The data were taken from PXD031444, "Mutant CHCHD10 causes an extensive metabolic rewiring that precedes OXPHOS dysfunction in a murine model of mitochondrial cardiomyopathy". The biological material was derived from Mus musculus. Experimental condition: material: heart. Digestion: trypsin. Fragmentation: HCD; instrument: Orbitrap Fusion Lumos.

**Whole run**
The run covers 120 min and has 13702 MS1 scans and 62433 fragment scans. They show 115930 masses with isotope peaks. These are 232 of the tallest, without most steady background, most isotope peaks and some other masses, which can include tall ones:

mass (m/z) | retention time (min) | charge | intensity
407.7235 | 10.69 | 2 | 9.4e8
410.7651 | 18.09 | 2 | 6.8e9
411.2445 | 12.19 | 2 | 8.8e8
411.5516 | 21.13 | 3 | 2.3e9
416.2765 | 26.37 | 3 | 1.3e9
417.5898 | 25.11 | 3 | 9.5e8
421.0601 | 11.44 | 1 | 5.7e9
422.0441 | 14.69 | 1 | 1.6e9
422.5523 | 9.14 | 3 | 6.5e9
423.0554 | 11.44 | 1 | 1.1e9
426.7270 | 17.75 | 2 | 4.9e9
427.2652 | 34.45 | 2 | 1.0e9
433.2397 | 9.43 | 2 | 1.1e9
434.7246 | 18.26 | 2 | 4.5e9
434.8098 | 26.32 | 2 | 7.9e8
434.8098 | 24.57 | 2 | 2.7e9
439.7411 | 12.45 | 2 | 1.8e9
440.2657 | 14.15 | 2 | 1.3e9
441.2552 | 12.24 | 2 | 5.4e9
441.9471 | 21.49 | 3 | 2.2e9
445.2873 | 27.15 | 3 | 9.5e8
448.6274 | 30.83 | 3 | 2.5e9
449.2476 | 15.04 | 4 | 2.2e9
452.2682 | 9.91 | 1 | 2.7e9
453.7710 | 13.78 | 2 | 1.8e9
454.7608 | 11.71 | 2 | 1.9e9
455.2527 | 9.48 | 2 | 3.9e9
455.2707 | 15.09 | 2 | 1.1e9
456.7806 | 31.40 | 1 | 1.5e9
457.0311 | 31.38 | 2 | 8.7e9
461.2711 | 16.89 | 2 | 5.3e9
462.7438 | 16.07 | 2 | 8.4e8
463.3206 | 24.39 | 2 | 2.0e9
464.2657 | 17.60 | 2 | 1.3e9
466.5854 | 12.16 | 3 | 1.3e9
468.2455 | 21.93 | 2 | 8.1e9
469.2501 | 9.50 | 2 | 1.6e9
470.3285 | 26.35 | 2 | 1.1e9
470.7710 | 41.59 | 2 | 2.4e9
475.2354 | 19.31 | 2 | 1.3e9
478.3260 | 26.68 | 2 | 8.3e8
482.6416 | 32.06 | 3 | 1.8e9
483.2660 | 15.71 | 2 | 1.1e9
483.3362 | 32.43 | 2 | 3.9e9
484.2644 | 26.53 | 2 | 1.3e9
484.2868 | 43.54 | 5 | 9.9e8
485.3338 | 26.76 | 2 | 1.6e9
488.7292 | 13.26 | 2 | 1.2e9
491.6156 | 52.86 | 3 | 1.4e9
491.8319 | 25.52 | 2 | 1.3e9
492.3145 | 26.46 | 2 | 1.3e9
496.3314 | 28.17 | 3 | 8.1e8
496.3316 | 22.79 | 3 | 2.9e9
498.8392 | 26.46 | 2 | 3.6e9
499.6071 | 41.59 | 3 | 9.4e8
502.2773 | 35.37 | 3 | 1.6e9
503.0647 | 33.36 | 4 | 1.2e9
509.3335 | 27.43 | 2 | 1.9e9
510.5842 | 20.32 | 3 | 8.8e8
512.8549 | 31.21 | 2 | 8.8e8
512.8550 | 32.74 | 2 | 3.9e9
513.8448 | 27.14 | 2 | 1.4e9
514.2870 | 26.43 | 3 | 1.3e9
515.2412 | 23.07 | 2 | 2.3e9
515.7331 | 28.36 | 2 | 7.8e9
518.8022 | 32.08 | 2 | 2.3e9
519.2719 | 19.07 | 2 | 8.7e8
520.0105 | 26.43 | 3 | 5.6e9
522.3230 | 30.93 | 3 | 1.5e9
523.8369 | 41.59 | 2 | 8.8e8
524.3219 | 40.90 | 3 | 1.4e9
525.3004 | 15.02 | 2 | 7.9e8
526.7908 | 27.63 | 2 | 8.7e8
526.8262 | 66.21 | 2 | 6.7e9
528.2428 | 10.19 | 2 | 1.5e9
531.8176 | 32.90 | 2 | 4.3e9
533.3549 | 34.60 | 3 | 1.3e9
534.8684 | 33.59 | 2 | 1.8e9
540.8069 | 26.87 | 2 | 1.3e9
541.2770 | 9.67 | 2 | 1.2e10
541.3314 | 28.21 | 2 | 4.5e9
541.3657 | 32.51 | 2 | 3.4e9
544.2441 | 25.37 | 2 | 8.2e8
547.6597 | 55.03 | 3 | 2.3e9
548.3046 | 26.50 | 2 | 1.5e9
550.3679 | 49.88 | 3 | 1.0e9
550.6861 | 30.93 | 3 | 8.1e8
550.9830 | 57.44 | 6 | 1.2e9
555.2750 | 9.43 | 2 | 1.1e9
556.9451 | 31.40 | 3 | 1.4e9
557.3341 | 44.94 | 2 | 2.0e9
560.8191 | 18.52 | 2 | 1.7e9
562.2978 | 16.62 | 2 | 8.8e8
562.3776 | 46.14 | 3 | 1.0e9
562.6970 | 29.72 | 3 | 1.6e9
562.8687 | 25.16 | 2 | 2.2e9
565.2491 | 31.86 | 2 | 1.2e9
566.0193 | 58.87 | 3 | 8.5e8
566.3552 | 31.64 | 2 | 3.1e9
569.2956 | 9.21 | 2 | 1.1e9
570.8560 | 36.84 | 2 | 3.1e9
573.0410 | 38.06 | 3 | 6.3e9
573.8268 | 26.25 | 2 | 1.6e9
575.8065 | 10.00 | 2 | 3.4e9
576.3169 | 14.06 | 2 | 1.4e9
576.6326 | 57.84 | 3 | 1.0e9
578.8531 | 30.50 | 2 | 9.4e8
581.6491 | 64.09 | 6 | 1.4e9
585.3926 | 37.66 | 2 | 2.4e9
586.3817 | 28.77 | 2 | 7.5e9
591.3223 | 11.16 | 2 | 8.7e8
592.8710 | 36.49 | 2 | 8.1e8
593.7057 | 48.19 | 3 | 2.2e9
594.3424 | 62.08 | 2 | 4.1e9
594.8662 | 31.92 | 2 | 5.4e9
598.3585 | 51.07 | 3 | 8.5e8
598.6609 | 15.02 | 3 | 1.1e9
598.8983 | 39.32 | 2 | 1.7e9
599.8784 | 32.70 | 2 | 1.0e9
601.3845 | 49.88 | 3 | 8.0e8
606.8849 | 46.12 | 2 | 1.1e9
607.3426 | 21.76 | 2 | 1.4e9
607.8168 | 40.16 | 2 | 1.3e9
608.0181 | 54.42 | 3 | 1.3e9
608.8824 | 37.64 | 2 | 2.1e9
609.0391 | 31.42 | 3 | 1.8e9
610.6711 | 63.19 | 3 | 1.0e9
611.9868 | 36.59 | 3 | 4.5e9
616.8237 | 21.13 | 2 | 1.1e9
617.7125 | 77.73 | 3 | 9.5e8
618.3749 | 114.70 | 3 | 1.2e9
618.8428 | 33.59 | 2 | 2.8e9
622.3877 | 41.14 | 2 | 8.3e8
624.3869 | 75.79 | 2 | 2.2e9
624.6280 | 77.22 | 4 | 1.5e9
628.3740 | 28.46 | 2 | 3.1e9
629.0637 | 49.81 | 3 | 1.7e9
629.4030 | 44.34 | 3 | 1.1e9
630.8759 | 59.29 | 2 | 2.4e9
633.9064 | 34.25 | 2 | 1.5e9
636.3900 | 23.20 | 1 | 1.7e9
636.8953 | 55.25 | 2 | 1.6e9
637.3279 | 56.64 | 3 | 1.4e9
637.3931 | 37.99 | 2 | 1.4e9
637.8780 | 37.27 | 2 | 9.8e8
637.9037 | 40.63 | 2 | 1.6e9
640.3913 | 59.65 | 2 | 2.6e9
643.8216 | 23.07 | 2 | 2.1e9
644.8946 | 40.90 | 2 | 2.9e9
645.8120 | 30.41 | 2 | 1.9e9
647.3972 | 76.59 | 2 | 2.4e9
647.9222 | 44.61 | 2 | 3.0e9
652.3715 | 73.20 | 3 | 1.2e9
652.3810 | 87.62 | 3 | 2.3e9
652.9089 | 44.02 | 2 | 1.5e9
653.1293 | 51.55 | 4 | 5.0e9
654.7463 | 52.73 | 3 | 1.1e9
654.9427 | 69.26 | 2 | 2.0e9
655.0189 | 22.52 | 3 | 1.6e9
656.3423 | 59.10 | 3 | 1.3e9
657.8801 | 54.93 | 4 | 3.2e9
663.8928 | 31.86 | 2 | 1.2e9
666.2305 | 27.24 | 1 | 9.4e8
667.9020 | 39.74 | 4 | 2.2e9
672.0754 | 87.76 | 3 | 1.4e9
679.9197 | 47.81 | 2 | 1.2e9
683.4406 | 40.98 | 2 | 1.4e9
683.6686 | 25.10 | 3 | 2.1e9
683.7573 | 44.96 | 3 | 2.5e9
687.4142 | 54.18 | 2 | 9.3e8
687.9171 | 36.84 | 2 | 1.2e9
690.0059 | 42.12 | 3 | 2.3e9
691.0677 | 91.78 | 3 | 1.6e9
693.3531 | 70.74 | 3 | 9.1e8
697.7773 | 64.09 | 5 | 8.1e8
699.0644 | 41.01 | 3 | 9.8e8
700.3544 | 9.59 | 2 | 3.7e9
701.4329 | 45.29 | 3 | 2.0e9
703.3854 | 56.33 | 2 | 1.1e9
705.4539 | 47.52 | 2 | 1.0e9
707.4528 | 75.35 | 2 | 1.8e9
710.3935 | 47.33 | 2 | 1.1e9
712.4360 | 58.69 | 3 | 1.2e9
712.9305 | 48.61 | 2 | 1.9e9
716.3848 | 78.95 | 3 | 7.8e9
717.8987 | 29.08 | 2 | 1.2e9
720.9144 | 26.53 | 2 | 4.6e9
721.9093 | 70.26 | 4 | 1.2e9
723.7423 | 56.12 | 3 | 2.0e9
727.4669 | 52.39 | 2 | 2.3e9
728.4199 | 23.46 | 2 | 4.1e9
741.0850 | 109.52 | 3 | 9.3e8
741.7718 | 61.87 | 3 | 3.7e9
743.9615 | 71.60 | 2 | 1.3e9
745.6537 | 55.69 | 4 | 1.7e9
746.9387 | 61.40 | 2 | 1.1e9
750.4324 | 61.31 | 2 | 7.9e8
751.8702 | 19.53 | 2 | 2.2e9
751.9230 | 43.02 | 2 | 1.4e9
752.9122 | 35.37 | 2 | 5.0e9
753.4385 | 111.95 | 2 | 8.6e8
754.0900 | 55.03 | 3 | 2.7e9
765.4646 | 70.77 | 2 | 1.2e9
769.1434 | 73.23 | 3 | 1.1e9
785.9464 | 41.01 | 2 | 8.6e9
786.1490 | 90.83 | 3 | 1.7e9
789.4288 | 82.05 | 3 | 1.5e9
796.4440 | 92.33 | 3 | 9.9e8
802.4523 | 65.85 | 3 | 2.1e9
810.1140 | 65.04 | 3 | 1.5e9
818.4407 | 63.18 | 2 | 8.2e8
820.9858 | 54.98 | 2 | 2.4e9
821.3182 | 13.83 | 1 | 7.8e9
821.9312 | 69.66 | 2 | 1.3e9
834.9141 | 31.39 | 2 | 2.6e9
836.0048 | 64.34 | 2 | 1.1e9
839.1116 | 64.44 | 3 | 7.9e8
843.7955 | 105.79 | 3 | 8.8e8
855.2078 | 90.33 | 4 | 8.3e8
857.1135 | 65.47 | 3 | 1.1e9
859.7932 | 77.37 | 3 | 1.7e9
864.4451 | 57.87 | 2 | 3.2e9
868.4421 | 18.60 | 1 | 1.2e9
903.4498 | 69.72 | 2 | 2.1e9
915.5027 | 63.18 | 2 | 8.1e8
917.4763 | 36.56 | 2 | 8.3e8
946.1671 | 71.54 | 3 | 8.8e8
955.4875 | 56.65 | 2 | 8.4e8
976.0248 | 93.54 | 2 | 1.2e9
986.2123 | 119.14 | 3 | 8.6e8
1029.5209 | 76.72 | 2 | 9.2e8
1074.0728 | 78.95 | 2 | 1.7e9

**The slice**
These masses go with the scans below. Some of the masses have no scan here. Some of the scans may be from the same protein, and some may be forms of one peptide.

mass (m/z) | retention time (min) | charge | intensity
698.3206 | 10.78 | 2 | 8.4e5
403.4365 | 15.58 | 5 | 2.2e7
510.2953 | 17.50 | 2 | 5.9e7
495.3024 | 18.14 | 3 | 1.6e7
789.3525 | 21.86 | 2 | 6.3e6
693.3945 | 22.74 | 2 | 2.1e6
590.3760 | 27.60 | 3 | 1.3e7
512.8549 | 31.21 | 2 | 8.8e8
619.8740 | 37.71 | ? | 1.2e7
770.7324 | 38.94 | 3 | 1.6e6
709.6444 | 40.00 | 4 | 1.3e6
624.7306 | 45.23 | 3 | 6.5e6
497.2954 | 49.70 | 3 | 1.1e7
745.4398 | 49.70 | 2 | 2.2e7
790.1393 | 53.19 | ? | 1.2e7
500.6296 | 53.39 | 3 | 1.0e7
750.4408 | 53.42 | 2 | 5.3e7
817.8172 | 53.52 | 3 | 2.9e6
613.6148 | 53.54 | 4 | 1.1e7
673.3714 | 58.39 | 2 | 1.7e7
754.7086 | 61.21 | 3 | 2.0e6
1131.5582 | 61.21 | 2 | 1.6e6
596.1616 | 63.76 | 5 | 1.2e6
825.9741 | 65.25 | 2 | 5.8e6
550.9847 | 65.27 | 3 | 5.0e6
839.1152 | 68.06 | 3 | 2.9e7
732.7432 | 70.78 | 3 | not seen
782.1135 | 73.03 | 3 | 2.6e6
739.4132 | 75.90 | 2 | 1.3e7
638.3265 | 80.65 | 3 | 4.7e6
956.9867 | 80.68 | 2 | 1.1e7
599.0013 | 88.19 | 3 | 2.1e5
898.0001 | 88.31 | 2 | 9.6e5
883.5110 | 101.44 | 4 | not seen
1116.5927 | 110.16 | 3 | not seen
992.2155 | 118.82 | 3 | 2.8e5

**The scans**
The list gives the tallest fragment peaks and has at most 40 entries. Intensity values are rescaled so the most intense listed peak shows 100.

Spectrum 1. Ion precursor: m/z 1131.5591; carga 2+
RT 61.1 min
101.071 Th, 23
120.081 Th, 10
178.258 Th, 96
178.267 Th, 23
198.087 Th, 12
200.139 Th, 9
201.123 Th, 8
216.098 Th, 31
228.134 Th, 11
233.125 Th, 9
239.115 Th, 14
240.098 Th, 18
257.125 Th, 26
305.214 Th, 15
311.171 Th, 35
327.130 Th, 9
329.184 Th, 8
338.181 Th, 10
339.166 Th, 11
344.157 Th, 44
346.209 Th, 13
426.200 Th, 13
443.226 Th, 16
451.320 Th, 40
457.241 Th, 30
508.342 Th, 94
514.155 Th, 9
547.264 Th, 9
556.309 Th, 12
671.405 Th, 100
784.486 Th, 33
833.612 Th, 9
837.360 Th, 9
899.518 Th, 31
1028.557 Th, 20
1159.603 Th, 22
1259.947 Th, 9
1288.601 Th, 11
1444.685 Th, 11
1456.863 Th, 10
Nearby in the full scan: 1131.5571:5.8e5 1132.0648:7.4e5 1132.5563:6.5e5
Fragment matches: 451.320 y_1+, 508.342 y_2+, 671.405 y_3+, 784.486 y_4+, 899.518 y_5+, 1028.557 y_6+, 1159.603 y_7+, 201.123 b_2+, 329.184 b_3+, 457.241 b_4+, 556.309 b_5+, 311.171 b_3-H2O+, 198.087 internal SQ-H2O, 200.139 internal QV-CO, 216.098 internal SQ, 228.134 internal QV, 257.125 internal QQ, 344.157 internal SQQ, 443.226 internal SQQV, 101.071 Imm-Q, 120.081 Imm-F, 305.214 cleaved tag
Peptide: ISQQVFDGNNMEDIYGK(tmtpro) (99%)
Protein: Mannose-6-phosphate isomerase (Mpi, Q924M7)

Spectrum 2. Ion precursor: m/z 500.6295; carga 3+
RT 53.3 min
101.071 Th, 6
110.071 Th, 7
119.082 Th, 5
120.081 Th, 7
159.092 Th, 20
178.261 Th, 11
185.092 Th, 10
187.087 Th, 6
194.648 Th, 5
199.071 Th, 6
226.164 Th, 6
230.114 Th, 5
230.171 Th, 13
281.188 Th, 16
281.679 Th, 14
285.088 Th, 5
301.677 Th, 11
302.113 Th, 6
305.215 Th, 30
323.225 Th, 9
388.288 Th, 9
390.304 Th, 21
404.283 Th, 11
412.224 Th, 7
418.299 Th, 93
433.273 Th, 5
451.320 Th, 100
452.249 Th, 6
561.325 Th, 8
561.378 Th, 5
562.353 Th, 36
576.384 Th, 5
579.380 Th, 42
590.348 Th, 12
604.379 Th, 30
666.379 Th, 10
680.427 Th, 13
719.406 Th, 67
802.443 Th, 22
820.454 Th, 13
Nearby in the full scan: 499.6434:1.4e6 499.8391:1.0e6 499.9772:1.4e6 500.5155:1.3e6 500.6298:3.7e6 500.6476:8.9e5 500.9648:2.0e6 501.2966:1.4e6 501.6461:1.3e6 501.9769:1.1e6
Fragment matches: 451.320 y_1+, 226.164 y_1++, 579.380 y_2+, 680.427 y_3+, 418.299 b_1+, 604.379 b_2+, 719.406 b_3+, 820.454 b_4+, 562.353 y_2-NH3+, 281.679 y_2-NH3++, 802.443 b_4-H2O+, 390.304 a_1+, 576.384 a_2+, 230.114 internal TQ, 302.113 internal WD, 101.071 Imm-Q, 159.092 Imm-W, 305.215 cleaved tag
Peptide: (tmtpro)-IWDTTQK(tmtpro) (99%)
Protein: WD repeat-containing protein 1 (Wdr1, O88342)

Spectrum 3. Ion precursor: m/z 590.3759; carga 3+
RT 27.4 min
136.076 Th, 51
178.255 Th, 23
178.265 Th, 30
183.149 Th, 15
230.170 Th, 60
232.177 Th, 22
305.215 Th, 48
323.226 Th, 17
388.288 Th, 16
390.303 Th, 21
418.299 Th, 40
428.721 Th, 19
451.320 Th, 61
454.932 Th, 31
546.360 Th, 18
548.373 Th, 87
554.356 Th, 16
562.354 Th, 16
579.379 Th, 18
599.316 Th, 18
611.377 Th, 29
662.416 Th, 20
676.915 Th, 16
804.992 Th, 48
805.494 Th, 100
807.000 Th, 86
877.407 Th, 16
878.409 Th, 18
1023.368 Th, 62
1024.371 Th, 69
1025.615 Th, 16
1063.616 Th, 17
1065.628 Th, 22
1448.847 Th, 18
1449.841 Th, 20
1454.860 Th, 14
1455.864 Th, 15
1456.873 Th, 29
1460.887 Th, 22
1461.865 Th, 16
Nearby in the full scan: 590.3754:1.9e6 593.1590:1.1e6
Fragment matches: 451.320 y_1+, 548.373 y_2+, 662.416 y_3+, 418.299 b_1+, 546.360 b_2+, 554.356 b_4++, 611.377 b_5++, 390.303 a_1+, 305.215 cleaved tag
Peptide: (tmtpro)-IQK(tmtpro)ENPK(tmtpro) (99%)
Protein: CDGSH iron-sulfur domain-containing protein 2 (Cisd2, Q9CQB5)

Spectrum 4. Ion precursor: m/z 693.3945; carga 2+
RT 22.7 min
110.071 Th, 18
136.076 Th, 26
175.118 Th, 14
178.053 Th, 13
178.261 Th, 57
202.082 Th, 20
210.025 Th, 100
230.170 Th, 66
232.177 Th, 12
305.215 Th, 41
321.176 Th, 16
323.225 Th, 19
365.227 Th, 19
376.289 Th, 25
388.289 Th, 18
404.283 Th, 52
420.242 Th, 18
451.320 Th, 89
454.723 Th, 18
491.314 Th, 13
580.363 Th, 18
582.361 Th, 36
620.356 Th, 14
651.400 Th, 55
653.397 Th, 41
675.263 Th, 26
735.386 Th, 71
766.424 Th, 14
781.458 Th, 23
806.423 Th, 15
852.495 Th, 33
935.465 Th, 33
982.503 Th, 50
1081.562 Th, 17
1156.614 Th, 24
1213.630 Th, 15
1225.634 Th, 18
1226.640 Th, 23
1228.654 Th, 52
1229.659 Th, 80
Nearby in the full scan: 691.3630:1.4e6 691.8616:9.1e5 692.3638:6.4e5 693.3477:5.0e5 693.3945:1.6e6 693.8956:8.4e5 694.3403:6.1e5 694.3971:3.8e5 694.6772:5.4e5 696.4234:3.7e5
Fragment matches: 451.320 y_1+, 580.363 y_2+, 651.400 y_3+, 766.424 y_4+, 982.503 y_6+, 404.283 b_1+, 491.314 b_2+, 620.356 b_3+, 735.386 b_4+, 806.423 b_5+, 935.465 b_6+, 376.289 a_1+, 305.215 cleaved tag
Peptide: (tmtpro)-VSEDAEK(tmtpro) (99%)
Protein: HIG1 domain family member 1B (Higd1b, Q99JY6)

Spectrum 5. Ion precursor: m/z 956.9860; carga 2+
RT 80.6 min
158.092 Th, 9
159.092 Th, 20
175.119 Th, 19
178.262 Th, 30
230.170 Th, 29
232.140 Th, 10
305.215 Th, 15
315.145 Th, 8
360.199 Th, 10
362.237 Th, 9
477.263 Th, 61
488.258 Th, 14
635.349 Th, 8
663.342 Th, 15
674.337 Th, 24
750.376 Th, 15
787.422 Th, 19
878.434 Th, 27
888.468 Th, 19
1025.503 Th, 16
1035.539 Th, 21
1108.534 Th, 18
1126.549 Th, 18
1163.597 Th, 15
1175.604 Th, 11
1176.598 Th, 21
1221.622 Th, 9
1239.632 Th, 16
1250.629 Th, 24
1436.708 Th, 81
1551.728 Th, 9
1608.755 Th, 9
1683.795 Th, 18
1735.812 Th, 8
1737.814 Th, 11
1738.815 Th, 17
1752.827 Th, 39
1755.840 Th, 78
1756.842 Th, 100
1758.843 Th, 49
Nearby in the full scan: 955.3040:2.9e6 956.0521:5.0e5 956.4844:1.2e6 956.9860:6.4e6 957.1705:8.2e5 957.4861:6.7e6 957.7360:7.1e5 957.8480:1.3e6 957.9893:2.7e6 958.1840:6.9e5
Fragment matches: 175.119 y_1+, 232.140 y_2+, 360.199 y_3+, 488.258 y_4+, 674.337 y_5+, 787.422 y_6+, 888.468 y_7+, 1035.539 y_8+, 1163.597 y_9+, 1250.629 y_10+, 1436.708 y_11+, 1551.728 y_12+, 362.237 b_1+, 477.263 b_2+, 663.342 b_3+, 750.376 b_4+, 878.434 b_5+, 1025.503 b_6+, 1126.549 b_7+, 1239.632 b_8+, 158.092 y_1-NH3+, 1108.534 b_7-H2O+, 1221.622 b_8-H2O+, 635.349 a_3+, 315.145 internal WQ, 159.092 Imm-W, 305.215 cleaved tag
Peptide: (tmtpro)-GDWSQFTLWQQGR (99%)
Protein: Aspartyl/asparaginyl beta-hydroxylase (Asph, Q8BSY0)

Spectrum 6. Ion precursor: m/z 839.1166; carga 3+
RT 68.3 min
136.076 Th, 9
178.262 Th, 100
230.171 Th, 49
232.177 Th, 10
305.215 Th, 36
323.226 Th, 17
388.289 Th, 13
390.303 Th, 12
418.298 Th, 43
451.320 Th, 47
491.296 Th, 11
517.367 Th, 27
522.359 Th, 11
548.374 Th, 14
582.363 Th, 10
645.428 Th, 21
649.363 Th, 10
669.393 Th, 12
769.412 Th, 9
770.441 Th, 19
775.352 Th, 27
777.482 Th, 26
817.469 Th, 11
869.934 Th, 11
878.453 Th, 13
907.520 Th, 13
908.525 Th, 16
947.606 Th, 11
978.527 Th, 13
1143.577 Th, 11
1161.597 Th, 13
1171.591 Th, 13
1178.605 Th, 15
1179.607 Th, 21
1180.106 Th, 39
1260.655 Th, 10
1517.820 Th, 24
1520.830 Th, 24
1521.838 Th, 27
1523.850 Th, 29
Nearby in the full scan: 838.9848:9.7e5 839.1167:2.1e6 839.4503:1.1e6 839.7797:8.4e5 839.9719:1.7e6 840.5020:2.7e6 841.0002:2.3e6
Fragment matches: 451.320 y_1+, 777.482 y_4+, 769.412 y_10++, 491.296 b_1+, 649.363 b_3+, 978.527 b_6+, 869.934 b_12++, 305.215 cleaved tag
Peptide: (tmtpro)-WGTLTDC(cam)VVMRDPQTK(tmtpro) (90%)
Protein: Heterogeneous nuclear ribonucleoprotein A3 (Hnrnpa3, Q8BG05)
Likely also present: (tmtpro)-LVQFDTSMK(tmtpro) (2+), giving 517.367 b_2+, 582.363 y_2+, 645.428 b_3+, 669.393 y_3+, 770.441 y_4+, 907.520 b_5+

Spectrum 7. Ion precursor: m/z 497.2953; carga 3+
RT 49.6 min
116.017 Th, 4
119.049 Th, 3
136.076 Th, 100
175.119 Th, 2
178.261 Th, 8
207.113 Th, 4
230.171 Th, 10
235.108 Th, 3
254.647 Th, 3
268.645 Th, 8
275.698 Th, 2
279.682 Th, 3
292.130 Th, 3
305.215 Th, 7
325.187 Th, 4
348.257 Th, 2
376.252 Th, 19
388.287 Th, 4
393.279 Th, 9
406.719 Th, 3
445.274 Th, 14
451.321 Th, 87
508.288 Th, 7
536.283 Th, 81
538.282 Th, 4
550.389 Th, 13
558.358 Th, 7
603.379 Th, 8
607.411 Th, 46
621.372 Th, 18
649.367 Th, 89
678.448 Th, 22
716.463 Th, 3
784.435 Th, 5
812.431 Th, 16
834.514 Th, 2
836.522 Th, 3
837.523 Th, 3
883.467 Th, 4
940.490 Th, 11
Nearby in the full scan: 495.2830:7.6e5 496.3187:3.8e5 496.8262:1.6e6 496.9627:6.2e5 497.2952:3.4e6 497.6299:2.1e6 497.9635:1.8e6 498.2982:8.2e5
Fragment matches: 451.321 y_1+, 550.389 y_2+, 275.698 y_2++, 607.411 y_3+, 678.448 y_4+, 376.252 b_1+, 536.283 b_2+, 649.367 b_3+, 812.431 b_4+, 883.467 b_5+, 940.490 b_6+, 348.257 a_1+, 508.288 a_2+, 621.372 a_3+, 784.435 a_4+, 207.113 internal YA-CO, 235.108 internal YA, 292.130 internal YAG, 136.076 Imm-Y, 305.215 cleaved tag
Peptide: (tmtpro)-AC(cam)LYAGVK(tmtpro) (99%)
Protein: Glutamine synthetase (Glul, P15105)

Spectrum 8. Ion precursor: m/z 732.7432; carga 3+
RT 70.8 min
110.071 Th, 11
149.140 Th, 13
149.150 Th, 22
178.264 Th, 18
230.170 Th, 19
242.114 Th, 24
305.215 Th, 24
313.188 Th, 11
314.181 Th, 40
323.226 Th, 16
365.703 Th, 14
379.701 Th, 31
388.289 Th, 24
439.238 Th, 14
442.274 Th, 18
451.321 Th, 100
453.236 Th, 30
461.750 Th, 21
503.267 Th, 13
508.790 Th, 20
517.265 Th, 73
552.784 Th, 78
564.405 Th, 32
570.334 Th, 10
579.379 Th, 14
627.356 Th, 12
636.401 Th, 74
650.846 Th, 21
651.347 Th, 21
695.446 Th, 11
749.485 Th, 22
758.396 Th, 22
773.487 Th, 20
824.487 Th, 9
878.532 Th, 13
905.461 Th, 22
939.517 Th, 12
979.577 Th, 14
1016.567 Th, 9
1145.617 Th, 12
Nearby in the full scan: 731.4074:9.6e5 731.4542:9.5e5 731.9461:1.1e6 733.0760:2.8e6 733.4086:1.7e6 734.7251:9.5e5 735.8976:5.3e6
Fragment matches: 451.321 y_1+, 579.379 y_2+, 636.401 y_3+, 749.485 y_4+, 878.532 y_5+, 979.577 y_6+, 442.274 b_1+, 570.334 b_2+, 627.356 b_3+, 314.181 b_3++, 758.396 b_4+, 379.701 b_4++, 905.461 b_5+, 453.236 b_5++, 517.265 b_6++, 552.784 b_7++, 650.846 b_9-H2O++, 313.188 internal QAL, 110.071 Imm-H, 305.215 cleaved tag, 651.347 b_9-H2O++ 13C
Peptide: (tmtpro)-HQGMFQALTEIGQK(tmtpro) (99%)
Protein: Solute carrier family 25 member 35 (Slc25a35, Q5SWT3)

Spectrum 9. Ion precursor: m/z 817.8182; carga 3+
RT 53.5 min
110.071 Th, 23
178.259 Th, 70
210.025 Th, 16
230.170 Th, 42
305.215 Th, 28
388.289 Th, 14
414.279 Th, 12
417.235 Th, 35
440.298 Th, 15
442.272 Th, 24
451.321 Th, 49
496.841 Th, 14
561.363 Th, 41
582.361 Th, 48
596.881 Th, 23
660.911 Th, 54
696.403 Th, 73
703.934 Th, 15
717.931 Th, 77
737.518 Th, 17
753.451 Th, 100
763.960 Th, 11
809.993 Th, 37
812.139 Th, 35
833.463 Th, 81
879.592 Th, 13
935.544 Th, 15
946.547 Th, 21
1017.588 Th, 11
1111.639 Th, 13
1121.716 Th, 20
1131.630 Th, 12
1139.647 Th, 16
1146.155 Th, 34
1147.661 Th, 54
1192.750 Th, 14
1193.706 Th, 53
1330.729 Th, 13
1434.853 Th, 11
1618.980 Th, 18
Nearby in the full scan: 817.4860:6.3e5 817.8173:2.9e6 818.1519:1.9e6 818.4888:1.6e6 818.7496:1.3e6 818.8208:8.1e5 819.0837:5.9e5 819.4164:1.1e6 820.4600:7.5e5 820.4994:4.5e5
Fragment matches: 451.321 y_1+, 582.361 y_2+, 696.403 y_3+, 833.463 y_4+, 417.235 y_4++, 946.547 y_5+, 1017.588 y_6+, 1131.630 y_7+, 1330.729 y_9+, 737.518 b_1+, 879.592 b_3+, 440.298 b_3++, 496.841 b_4++, 1121.716 b_5+, 561.363 b_5++, 1192.750 b_6+, 596.881 b_6++, 660.911 b_7++, 1434.853 b_8+, 717.931 b_8++, 753.451 b_9++, 1618.980 b_10+, 809.993 b_10++, 935.544 b_12++, 812.139 precursor-NH3+++, 110.071 Imm-H, 305.215 cleaved tag
Peptide: (tmtpro)-K(tmtpro)AALEAQNALHNMK(tmtpro) (99%)
Protein: CUGBP Elav-like family member 1 (Celf1, P28659)

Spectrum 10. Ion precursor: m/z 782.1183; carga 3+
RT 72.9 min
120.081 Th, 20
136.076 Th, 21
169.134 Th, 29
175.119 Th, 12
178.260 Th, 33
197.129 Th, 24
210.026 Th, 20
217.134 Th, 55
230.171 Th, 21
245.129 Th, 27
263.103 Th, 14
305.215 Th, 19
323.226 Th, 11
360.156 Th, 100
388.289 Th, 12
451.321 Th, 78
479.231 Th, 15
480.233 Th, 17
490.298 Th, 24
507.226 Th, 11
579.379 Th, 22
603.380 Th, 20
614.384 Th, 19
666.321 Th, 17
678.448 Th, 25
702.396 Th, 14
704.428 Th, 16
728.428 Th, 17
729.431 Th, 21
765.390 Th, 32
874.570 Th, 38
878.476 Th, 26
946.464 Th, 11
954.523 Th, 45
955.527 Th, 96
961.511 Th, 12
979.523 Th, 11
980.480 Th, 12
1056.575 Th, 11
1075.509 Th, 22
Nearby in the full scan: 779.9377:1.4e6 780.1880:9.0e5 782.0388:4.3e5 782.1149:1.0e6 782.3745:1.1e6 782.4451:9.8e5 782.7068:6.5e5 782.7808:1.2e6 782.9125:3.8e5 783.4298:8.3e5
Fragment matches: 451.321 y_1+, 579.379 y_2+, 678.448 y_3+, 874.570 y_5+, 666.321 b_3+, 765.390 b_4+, 878.476 b_5+, 979.523 b_6+, 961.511 b_6-H2O+, 136.076 Imm-Y, 305.215 cleaved tag
Peptide: (tmtpro)-C(cam)NSVLTYNLTPVVQK(tmtpro) (90%)
Protein: Lysosome-associated membrane glycoprotein 2 (Lamp2, P17047)

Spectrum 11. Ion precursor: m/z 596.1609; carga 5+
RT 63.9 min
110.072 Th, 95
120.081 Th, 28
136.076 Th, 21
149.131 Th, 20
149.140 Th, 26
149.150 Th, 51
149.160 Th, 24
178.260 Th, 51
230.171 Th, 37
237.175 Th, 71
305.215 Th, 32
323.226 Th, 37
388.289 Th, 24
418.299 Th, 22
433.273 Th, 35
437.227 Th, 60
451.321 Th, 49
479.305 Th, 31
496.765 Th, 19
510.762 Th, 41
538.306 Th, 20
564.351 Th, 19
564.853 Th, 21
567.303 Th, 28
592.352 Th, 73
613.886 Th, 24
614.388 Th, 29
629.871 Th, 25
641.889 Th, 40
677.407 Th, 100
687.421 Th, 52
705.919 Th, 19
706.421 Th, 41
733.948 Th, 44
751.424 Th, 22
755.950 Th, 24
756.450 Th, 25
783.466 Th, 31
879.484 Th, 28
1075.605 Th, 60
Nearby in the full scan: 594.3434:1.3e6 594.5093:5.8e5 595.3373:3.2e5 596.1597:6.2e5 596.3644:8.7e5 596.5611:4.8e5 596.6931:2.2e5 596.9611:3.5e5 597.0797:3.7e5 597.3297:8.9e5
Fragment matches: 451.321 y_1+, 564.351 y_4++, 613.886 y_5++, 687.421 y_6++, 755.950 y_7++, 479.305 b_3++, 592.352 b_5++, 641.889 b_6++, 677.407 b_7++, 733.948 b_8++, 110.072 Imm-H, 120.081 Imm-F, 136.076 Imm-Y, 305.215 cleaved tag, 564.853 y_4++ 13C, 614.388 y_5++ 13C, 756.450 y_7++ 13C
Peptide: (tmtpro)-K(tmtpro)GYPEVALHFVK(tmtpro)DEK(tmtpro) (99%)
Protein: Coatomer subunit alpha (Copa, Q8CIE6)

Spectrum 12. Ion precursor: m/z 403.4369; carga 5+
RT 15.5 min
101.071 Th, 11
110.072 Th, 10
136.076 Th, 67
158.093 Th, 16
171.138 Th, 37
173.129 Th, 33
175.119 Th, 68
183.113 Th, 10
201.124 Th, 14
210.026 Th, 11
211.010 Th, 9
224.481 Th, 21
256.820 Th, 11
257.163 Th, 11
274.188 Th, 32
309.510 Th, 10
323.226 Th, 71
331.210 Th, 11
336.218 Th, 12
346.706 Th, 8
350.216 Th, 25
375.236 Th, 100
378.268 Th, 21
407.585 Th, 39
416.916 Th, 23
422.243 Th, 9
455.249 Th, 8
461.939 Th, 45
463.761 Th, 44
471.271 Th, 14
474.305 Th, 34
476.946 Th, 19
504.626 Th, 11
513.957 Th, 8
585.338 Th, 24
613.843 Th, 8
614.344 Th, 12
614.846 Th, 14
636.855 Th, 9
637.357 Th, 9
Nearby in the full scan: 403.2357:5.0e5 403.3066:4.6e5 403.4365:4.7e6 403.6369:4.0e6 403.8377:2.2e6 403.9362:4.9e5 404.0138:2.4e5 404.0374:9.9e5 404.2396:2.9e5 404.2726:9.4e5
Fragment matches: none made
Peptide: not identified

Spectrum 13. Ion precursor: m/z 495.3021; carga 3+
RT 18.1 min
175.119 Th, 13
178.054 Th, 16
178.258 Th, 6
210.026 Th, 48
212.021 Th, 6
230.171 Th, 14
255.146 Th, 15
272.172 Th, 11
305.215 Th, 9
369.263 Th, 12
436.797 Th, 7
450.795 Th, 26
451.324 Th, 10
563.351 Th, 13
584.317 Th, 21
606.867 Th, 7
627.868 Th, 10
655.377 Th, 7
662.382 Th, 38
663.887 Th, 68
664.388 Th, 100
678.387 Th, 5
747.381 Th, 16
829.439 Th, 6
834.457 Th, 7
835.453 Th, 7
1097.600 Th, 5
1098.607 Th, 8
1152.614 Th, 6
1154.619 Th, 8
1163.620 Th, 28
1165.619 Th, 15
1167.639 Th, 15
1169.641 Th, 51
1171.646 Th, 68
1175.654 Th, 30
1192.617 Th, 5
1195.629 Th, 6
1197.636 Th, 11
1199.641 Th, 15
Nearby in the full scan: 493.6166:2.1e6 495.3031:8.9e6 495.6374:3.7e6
Fragment matches: 175.119 y_1+, 272.172 y_2+, 584.317 y_5+, 747.381 y_6+, 369.263 b_1++, 450.795 b_2++, 563.351 b_4++, 606.867 b_5++, 255.146 y_2-NH3+, 305.215 cleaved tag
Peptide: (tmtpro)-K(tmtpro)YPQSPR (99%)
Protein: Aspartyl/asparaginyl beta-hydroxylase (Asph, Q8BSY0)

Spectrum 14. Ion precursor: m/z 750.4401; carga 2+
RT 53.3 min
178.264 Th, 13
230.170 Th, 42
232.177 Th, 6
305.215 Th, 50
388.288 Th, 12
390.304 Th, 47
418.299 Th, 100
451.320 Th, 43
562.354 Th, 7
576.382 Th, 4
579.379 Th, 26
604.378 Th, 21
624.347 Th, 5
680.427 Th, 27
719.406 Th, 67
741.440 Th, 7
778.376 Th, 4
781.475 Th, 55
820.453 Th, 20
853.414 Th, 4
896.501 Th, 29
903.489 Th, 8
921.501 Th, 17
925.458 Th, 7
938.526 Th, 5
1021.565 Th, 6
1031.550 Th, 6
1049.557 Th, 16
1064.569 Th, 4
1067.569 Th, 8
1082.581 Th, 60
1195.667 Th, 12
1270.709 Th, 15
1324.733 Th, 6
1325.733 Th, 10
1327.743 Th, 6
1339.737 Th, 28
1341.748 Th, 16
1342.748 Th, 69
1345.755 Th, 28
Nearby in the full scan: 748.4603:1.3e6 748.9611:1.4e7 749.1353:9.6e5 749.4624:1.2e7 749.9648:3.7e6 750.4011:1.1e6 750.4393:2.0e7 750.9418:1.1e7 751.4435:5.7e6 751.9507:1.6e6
Same neutral mass as scan 2, in a different charge state and at about the same time. The peaks in common include that scan's b_1+, b_2+, b_3+, b_4+, y_1+, y_2+ and y_3+.
Fragment matches: 451.320 y_1+, 579.379 y_2+, 680.427 y_3+, 781.475 y_4+, 896.501 y_5+, 1082.581 y_6+, 418.299 b_1+, 604.378 b_2+, 719.406 b_3+, 820.453 b_4+, 921.501 b_5+, 1049.557 b_6+, 562.354 y_2-NH3+, 1064.569 y_6-H2O+, 903.489 b_5-H2O+, 1031.550 b_6-H2O+, 390.304 a_1+, 576.382 a_2+, 1021.565 a_6+, 741.440 precursor-H2O++, 305.215 cleaved tag
Peptide: (tmtpro)-IWDTTQK(tmtpro) (99%)
Protein: WD repeat-containing protein 1 (Wdr1, O88342)

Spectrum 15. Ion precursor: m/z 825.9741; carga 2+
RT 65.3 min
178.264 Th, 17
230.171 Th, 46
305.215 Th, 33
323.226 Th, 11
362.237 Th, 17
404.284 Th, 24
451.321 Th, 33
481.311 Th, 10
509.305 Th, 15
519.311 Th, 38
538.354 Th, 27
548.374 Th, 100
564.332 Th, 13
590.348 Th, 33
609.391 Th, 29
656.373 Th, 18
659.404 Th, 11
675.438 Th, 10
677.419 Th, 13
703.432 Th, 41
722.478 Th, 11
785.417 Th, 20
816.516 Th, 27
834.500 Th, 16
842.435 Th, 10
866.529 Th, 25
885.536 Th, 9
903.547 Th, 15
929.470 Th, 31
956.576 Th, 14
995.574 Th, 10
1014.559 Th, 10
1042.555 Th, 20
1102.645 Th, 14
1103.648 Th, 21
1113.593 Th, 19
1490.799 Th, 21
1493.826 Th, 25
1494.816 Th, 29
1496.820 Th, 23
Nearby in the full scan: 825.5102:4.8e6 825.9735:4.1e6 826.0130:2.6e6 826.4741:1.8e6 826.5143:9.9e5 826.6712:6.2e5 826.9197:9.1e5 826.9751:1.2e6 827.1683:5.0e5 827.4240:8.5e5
Fragment matches: 451.321 y_1+, 538.354 y_2+, 609.391 y_3+, 722.478 y_4+, 866.529 y_6+, 995.574 y_7+, 362.237 b_1+, 509.305 b_2+, 656.373 b_3+, 785.417 b_4+, 842.435 b_5+, 929.470 b_6+, 1042.555 b_7+, 1113.593 b_8+, 481.311 a_2+, 1014.559 a_7+, 305.215 cleaved tag
Peptide: (tmtpro)-GFFEGSIASK(tmtpro) (99%)
Protein: Coatomer subunit alpha (Copa, Q8CIE6)
Likely also present: (tmtpro)-VDALLSAQPK(tmtpro) (2+), giving 519.311 b_2+, 548.374 y_2+, 590.348 b_3+, 703.432 b_4+, 816.516 b_5+, 834.500 y_5+, 903.547 b_6+, 1102.645 b_8+

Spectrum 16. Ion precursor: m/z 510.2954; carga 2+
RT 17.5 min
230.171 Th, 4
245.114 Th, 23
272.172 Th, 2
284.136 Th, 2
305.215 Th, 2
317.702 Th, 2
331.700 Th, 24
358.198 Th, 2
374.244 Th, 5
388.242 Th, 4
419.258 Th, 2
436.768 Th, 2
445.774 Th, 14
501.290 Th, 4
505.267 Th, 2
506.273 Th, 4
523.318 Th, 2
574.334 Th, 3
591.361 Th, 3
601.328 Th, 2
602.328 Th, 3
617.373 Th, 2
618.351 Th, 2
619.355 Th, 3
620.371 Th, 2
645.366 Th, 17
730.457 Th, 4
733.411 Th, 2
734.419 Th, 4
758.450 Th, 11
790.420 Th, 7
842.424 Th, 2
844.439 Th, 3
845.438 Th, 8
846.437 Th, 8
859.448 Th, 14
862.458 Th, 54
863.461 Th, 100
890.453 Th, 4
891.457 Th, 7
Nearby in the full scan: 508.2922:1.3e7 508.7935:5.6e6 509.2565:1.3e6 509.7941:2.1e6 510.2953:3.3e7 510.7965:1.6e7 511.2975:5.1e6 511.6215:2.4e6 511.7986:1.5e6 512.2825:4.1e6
Fragment matches: 245.114 y_2+, 358.198 y_3+, 601.328 y_5+, 419.258 b_2+, 331.700 b_4++, 388.242 b_5++, 436.768 b_6++, 645.366 b_4-NH3+, 758.450 b_5-NH3+, 501.290 precursor-H2O++, 305.215 cleaved tag
Peptide: (tmtpro)-GGSRLPE (90%)
Protein: Translocator protein (Tspo, P50637)

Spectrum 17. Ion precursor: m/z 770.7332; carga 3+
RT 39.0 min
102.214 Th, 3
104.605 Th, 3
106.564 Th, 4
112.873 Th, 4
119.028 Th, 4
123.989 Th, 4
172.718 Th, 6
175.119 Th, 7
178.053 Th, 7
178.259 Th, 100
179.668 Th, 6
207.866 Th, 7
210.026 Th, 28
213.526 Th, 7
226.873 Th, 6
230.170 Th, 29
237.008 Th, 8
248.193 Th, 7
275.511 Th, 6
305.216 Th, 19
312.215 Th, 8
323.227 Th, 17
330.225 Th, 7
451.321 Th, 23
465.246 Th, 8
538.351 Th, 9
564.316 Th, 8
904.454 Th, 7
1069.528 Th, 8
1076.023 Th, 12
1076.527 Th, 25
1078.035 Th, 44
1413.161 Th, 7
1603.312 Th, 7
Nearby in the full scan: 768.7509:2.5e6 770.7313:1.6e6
Fragment matches: none made
Peptide: no reliable match

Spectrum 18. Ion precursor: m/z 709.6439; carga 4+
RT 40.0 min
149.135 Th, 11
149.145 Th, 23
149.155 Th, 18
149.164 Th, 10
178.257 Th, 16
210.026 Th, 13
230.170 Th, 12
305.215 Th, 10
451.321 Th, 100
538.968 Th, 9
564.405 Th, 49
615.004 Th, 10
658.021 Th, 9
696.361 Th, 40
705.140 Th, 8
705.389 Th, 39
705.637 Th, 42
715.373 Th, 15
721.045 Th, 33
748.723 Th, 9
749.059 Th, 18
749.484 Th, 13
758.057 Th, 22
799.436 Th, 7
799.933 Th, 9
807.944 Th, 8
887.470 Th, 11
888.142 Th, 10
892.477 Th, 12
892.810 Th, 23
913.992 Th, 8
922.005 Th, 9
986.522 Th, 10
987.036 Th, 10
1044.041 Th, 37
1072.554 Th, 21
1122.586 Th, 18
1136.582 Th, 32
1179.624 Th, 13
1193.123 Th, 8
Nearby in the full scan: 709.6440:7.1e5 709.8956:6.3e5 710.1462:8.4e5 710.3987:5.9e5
Fragment matches: 451.321 y_1+, 564.405 y_2+, 749.484 y_4+, 807.944 b_11++, 538.968 b_11+++, 922.005 b_13++, 615.004 b_13+++, 986.522 b_14++, 658.021 b_14+++, 1044.041 b_15++, 696.361 b_15+++, 1072.554 b_16++, 715.373 b_16+++, 1136.582 b_17++, 758.057 b_17+++, 1193.123 b_18++, 799.436 b_11-NH3++, 705.140 precursor-H2O++++, 705.389 precursor-NH3++++, 305.215 cleaved tag, 705.637 precursor-NH3++++ 13C, 799.933 b_11-NH3++ 13C
Peptide: (tmtpro)-RIVENGQERVEVEEDGQLK(tmtpro) (90%)
Protein: Isoform B of DnaJ homolog subfamily B member 6 (Dnajb6, O54946-2) (or a close relative)

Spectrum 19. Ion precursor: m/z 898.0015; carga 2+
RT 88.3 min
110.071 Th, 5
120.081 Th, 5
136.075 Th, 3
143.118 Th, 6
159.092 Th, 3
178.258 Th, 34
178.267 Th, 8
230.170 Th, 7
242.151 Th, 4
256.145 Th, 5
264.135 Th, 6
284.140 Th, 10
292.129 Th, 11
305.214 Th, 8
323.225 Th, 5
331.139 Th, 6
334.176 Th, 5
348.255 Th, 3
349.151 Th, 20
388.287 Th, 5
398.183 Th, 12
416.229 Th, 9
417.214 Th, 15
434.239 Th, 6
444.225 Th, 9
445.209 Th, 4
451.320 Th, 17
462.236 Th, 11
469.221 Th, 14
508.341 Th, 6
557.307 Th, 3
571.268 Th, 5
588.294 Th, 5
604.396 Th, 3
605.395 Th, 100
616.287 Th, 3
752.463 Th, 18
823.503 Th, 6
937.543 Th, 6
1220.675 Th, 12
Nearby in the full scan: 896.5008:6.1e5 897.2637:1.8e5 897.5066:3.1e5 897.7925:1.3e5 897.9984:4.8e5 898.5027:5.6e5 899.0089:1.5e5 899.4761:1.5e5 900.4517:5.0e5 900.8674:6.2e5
Fragment matches: 451.320 y_1+, 508.341 y_2+, 605.395 y_3+, 752.463 y_4+, 823.503 y_5+, 937.543 y_6+, 1220.675 y_8+, 292.129 b_2+, 349.151 b_3+, 462.236 b_4+, 331.139 b_3-H2O+, 444.225 b_4-H2O+, 445.209 b_4-NH3+, 557.307 b_5-H2O+, 264.135 a_2+, 434.239 a_4+, 256.145 internal PW-CO, 284.140 internal PW, 334.176 internal YGI, 398.183 internal PWN, 469.221 internal PWNA, 616.287 internal PWNAF, 120.081 Imm-F, 136.075 Imm-Y, 159.092 Imm-W, 305.214 cleaved tag
Peptide: QYGIIPWNAFPGK(tmtpro) (99%)
Protein: Neuronal membrane glycoprotein M6-b (Gpm6b, P35803)

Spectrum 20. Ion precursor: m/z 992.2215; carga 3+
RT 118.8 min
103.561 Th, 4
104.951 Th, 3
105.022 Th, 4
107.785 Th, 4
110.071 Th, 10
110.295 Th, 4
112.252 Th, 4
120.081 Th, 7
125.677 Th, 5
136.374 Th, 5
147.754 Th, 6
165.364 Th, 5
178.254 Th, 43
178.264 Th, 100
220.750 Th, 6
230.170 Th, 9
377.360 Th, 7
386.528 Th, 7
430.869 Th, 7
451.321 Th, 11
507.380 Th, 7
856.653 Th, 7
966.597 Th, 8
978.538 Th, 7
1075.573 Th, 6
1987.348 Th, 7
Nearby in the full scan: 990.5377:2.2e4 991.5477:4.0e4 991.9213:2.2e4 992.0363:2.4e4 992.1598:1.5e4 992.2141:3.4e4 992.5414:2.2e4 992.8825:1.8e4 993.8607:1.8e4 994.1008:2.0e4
Fragment matches: none made
Peptide: none found

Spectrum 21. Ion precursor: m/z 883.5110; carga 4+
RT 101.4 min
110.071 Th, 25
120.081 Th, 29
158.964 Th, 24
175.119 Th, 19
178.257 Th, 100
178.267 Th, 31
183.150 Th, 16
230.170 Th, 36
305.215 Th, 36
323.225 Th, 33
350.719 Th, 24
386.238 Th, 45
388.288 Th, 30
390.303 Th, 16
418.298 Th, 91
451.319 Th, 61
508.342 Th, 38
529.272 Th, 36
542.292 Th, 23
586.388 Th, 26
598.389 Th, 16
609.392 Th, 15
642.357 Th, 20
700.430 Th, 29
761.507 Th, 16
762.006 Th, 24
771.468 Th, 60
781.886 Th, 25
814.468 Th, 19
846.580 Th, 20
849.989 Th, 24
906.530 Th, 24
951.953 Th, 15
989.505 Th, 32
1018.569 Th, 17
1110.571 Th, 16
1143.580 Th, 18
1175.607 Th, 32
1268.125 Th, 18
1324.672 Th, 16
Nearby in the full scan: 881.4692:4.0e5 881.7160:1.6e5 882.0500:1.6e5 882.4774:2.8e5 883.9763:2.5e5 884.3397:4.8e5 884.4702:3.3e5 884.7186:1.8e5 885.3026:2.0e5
Fragment matches: none made
Peptide: unidentified

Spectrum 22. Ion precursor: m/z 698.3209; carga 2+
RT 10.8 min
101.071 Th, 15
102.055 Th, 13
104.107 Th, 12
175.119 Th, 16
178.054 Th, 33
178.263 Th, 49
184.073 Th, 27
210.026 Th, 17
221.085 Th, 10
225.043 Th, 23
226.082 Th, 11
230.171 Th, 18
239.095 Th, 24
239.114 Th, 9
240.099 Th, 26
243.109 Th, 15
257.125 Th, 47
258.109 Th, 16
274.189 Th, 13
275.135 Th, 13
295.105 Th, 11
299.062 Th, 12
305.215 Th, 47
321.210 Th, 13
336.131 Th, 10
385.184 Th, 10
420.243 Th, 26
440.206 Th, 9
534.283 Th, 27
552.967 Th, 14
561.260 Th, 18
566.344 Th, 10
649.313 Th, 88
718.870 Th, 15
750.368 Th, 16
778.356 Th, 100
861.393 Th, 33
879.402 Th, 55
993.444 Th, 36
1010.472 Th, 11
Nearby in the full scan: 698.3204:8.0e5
Fragment matches: 275.135 y_3+, 420.243 b_1+, 534.283 b_2+, 649.313 b_3+, 778.356 b_4+, 879.402 b_5+, 993.444 b_6+, 257.125 y_3-H2O+, 258.109 y_3-NH3+, 385.184 y_4-H2O+, 861.393 b_5-H2O+, 243.109 internal NQ, 101.071 Imm-Q, 102.055 Imm-E, 305.215 cleaved tag
Peptide: (tmtpro)-DNDETNQQGA (99%)
Protein: Ubiquitin carboxyl-terminal hydrolase 39 (Usp39, Q3TIX9)

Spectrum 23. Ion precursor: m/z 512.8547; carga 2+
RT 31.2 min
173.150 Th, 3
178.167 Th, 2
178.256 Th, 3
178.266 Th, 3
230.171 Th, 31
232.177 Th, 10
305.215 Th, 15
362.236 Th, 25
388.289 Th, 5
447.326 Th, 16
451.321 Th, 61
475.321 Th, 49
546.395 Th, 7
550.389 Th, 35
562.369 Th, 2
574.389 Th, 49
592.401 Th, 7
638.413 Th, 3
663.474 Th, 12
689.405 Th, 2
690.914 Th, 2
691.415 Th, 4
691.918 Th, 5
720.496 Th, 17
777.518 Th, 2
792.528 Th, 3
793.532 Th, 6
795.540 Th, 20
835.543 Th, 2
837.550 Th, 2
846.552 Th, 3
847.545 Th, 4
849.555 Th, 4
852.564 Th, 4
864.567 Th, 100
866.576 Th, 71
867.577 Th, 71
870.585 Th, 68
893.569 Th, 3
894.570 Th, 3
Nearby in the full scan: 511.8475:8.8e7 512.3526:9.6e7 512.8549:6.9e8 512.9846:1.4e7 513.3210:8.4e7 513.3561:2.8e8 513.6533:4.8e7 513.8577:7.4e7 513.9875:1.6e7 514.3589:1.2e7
Fragment matches: none made
Peptide: no peptide assigned

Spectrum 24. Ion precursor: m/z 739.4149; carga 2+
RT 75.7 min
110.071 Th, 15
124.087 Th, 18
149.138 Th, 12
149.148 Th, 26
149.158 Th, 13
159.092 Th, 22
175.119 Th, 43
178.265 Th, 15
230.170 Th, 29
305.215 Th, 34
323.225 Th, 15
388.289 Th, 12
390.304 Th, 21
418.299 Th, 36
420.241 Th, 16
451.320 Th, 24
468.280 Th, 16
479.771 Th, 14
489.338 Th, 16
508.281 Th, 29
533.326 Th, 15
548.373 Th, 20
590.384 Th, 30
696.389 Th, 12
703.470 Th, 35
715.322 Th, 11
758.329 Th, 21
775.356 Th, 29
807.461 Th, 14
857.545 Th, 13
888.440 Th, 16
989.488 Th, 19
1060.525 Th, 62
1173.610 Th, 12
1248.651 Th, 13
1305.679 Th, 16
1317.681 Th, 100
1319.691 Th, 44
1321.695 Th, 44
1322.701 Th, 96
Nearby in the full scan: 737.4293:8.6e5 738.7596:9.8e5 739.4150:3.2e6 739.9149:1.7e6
Fragment matches: 175.119 y_1+, 775.356 y_6+, 888.440 y_7+, 989.488 y_8+, 1060.525 y_9+, 418.299 b_1+, 489.338 b_2+, 590.384 b_3+, 703.470 b_4+, 857.545 b_6+, 758.329 y_6-NH3+, 390.304 a_1+, 159.092 Imm-W, 305.215 cleaved tag
Peptide: (tmtpro)-IATLPGMWER (99%)
Protein: Kynurenine--oxoglutarate transaminase 3 (Kyat3, Q71RI9)

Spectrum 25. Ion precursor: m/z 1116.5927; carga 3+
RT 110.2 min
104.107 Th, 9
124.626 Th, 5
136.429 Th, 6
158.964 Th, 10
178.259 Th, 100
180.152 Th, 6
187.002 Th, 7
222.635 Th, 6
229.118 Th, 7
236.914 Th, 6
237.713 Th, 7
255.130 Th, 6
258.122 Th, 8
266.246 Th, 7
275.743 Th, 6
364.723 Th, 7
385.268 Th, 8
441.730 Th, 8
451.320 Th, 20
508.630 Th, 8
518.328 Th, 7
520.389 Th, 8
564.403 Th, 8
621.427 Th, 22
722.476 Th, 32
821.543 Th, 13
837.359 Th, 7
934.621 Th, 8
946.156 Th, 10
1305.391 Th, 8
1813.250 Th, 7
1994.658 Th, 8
Fragment matches: none made
Peptide: unknown

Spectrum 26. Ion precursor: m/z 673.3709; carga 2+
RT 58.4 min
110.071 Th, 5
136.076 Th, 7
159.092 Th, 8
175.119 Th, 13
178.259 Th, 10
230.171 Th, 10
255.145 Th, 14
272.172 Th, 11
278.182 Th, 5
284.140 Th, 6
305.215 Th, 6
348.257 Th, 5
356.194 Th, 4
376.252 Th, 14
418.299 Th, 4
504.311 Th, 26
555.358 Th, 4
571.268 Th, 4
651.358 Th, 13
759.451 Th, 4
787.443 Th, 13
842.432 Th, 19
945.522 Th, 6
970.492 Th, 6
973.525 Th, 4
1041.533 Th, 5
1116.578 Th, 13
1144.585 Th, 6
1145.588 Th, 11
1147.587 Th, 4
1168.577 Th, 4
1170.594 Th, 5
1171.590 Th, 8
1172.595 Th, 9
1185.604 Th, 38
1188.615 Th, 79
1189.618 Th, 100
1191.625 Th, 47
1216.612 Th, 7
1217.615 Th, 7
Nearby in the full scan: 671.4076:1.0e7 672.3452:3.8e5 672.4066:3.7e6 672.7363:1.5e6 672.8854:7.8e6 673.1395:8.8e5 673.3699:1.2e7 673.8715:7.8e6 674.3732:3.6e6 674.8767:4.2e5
Fragment matches: 175.119 y_1+, 272.172 y_2+, 842.432 y_6+, 970.492 y_7+, 376.252 b_1+, 504.311 b_2+, 787.443 b_4+, 973.525 b_5+, 255.145 y_2-NH3+, 356.194 y_3-NH3+, 348.257 a_1+, 759.451 a_4+, 945.522 a_5+, 571.268 internal PWWT, 159.092 Imm-W, 305.215 cleaved tag
Peptide: (tmtpro)-AQPWWTPR (99%)
Protein: Aspartyl/asparaginyl beta-hydroxylase (Asph, Q8BSY0)

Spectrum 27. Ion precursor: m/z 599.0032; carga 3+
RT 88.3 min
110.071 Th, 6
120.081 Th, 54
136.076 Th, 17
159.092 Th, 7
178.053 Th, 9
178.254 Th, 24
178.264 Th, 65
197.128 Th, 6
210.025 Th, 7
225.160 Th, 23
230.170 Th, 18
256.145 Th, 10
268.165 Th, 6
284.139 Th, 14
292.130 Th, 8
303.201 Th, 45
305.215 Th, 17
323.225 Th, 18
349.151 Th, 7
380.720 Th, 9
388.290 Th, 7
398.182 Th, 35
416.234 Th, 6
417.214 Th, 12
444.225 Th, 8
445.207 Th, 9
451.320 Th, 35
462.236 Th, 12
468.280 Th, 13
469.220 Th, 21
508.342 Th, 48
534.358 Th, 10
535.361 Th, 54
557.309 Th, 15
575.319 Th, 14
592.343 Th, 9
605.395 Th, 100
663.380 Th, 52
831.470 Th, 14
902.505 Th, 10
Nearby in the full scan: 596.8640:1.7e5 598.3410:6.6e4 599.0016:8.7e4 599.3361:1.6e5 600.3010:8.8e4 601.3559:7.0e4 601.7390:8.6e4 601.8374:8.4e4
Same neutral mass as scan 19, in a different charge state and at about the same time. Shared peaks include scan 19's b_2+, b_3+, b_4+, y_1+, y_2+ and y_3+.
Fragment matches: 451.320 y_1+, 508.342 y_2+, 605.395 y_3+, 303.201 y_3++, 292.130 b_2+, 349.151 b_3+, 462.236 b_4+, 575.319 b_5+, 444.225 b_4-H2O+, 445.207 b_4-NH3+, 557.309 b_5-H2O+, 256.145 internal PW-CO, 284.139 internal PW, 398.182 internal PWN, 469.220 internal PWNA, 120.081 Imm-F, 136.076 Imm-Y, 159.092 Imm-W, 305.215 cleaved tag
Peptide: QYGIIPWNAFPGK(tmtpro) (99%)
Protein: Neuronal membrane glycoprotein M6-b (Gpm6b, P35803)

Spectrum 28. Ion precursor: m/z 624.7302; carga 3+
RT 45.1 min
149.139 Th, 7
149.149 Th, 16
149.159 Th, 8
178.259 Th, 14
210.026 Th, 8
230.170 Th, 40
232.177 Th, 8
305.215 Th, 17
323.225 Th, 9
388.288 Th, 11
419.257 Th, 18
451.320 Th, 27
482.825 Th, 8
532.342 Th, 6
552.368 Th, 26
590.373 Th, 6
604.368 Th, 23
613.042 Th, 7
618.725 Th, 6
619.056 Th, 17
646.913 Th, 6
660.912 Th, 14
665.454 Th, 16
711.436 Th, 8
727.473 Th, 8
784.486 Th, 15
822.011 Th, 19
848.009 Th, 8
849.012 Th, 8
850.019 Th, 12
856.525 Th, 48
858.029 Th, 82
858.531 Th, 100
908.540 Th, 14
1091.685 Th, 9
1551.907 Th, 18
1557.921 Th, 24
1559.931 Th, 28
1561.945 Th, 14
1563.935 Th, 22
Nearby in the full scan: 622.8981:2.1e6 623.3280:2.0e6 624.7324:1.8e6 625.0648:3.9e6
Fragment matches: 451.320 y_1+, 552.368 y_2+, 665.454 y_3+, 908.540 y_5+, 727.473 y_7++, 419.257 b_1+, 532.342 b_2+, 482.825 b_3++, 604.368 b_5++, 660.912 b_6++, 711.436 b_7++, 618.725 precursor-H2O+++, 619.056 precursor-NH3+++, 305.215 cleaved tag
Peptide: (tmtpro)-NLK(tmtpro)NEITK(tmtpro) (99%)
Protein: Coatomer subunit alpha (Copa, Q8CIE6)

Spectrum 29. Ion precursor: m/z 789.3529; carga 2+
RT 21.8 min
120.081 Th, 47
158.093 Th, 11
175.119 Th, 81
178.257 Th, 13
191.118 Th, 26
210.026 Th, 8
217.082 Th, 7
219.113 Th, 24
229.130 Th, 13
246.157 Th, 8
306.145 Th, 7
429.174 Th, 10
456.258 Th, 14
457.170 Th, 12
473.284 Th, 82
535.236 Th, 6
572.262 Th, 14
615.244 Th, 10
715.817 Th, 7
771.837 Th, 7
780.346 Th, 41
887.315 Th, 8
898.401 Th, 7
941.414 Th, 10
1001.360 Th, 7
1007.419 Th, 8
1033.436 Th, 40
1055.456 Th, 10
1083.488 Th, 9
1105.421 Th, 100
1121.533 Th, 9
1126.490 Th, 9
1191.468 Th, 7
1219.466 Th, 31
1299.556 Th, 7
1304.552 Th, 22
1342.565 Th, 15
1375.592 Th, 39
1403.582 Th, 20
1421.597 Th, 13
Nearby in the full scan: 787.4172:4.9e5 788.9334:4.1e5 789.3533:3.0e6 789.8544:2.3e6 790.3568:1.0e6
Fragment matches: none made
Peptide: unknown

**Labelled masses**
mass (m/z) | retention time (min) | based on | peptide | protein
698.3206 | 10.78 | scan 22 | (tmtpro)-DNDETNQQGA | Usp39
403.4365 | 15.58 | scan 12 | unknown | -
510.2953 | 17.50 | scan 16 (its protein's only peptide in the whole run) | (tmtpro)-GGSRLPE | Tspo (rests on one peptide)
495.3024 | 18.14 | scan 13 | (tmtpro)-K(tmtpro)YPQSPR | Asph
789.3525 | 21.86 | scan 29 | unknown | -
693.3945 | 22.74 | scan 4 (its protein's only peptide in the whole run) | (tmtpro)-VSEDAEK(tmtpro) | Higd1b (rests on one peptide)
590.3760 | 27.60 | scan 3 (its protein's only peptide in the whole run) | (tmtpro)-IQK(tmtpro)ENPK(tmtpro) | Cisd2 (rests on one peptide)
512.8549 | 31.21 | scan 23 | unknown | -
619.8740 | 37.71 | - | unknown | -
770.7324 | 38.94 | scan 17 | unknown | -
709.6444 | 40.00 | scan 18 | (tmtpro)-RIVENGQERVEVEEDGQLK(tmtpro) | Dnajb6 (or a close relative)
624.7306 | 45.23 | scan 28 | (tmtpro)-NLK(tmtpro)NEITK(tmtpro) | Copa
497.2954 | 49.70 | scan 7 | (tmtpro)-AC(cam)LYAGVK(tmtpro) | Glul
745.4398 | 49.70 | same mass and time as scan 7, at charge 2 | (tmtpro)-AC(cam)LYAGVK(tmtpro) | Glul
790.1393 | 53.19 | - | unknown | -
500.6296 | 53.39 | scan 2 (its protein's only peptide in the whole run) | (tmtpro)-IWDTTQK(tmtpro) | Wdr1 (rests on one peptide)
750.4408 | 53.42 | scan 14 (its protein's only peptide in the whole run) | (tmtpro)-IWDTTQK(tmtpro) | Wdr1 (rests on one peptide)
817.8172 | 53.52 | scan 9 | (tmtpro)-K(tmtpro)AALEAQNALHNMK(tmtpro) | Celf1
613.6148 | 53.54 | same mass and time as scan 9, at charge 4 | (tmtpro)-K(tmtpro)AALEAQNALHNMK(tmtpro) | Celf1
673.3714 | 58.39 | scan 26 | (tmtpro)-AQPWWTPR | Asph
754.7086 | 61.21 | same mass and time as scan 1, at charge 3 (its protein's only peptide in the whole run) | ISQQVFDGNNMEDIYGK(tmtpro) | Mpi (rests on one peptide)
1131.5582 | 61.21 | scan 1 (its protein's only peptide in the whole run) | ISQQVFDGNNMEDIYGK(tmtpro) | Mpi (rests on one peptide)
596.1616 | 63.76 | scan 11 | (tmtpro)-K(tmtpro)GYPEVALHFVK(tmtpro)DEK(tmtpro) | Copa
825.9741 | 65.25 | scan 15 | (tmtpro)-GFFEGSIASK(tmtpro) | Copa
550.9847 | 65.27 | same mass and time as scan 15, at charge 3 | (tmtpro)-GFFEGSIASK(tmtpro) | Copa
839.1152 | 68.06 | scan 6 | (tmtpro)-WGTLTDC(cam)VVMRDPQTK(tmtpro) | Hnrnpa3
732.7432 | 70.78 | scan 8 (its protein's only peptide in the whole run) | (tmtpro)-HQGMFQALTEIGQK(tmtpro) | Slc25a35 (rests on one peptide)
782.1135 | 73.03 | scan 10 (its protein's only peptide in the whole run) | (tmtpro)-C(cam)NSVLTYNLTPVVQK(tmtpro) | Lamp2 (rests on one peptide)
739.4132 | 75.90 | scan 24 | (tmtpro)-IATLPGMWER | Kyat3
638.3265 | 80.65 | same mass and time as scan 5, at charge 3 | (tmtpro)-GDWSQFTLWQQGR | Asph
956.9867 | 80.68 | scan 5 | (tmtpro)-GDWSQFTLWQQGR | Asph
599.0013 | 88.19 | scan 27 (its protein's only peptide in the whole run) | QYGIIPWNAFPGK(tmtpro) | Gpm6b (rests on one peptide)
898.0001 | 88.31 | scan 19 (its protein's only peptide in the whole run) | QYGIIPWNAFPGK(tmtpro) | Gpm6b (rests on one peptide)
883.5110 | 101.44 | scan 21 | unknown | -
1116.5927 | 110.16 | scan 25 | unknown | -
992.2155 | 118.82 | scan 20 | unknown | -

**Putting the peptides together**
- Scans 5, 13 and 26: 3 peptides of Aspartyl/asparaginyl beta-hydroxylase (Asph, Q8BSY0). These scans cover residues 353-359, 555-562 and 606-618 of its 741 residues.
- Scans 11, 15 and 28: 3 peptides of Coatomer subunit alpha (Copa, Q8CIE6). These scans cover residues 439-446, 632-646 and 816-825 of its 1224 residues.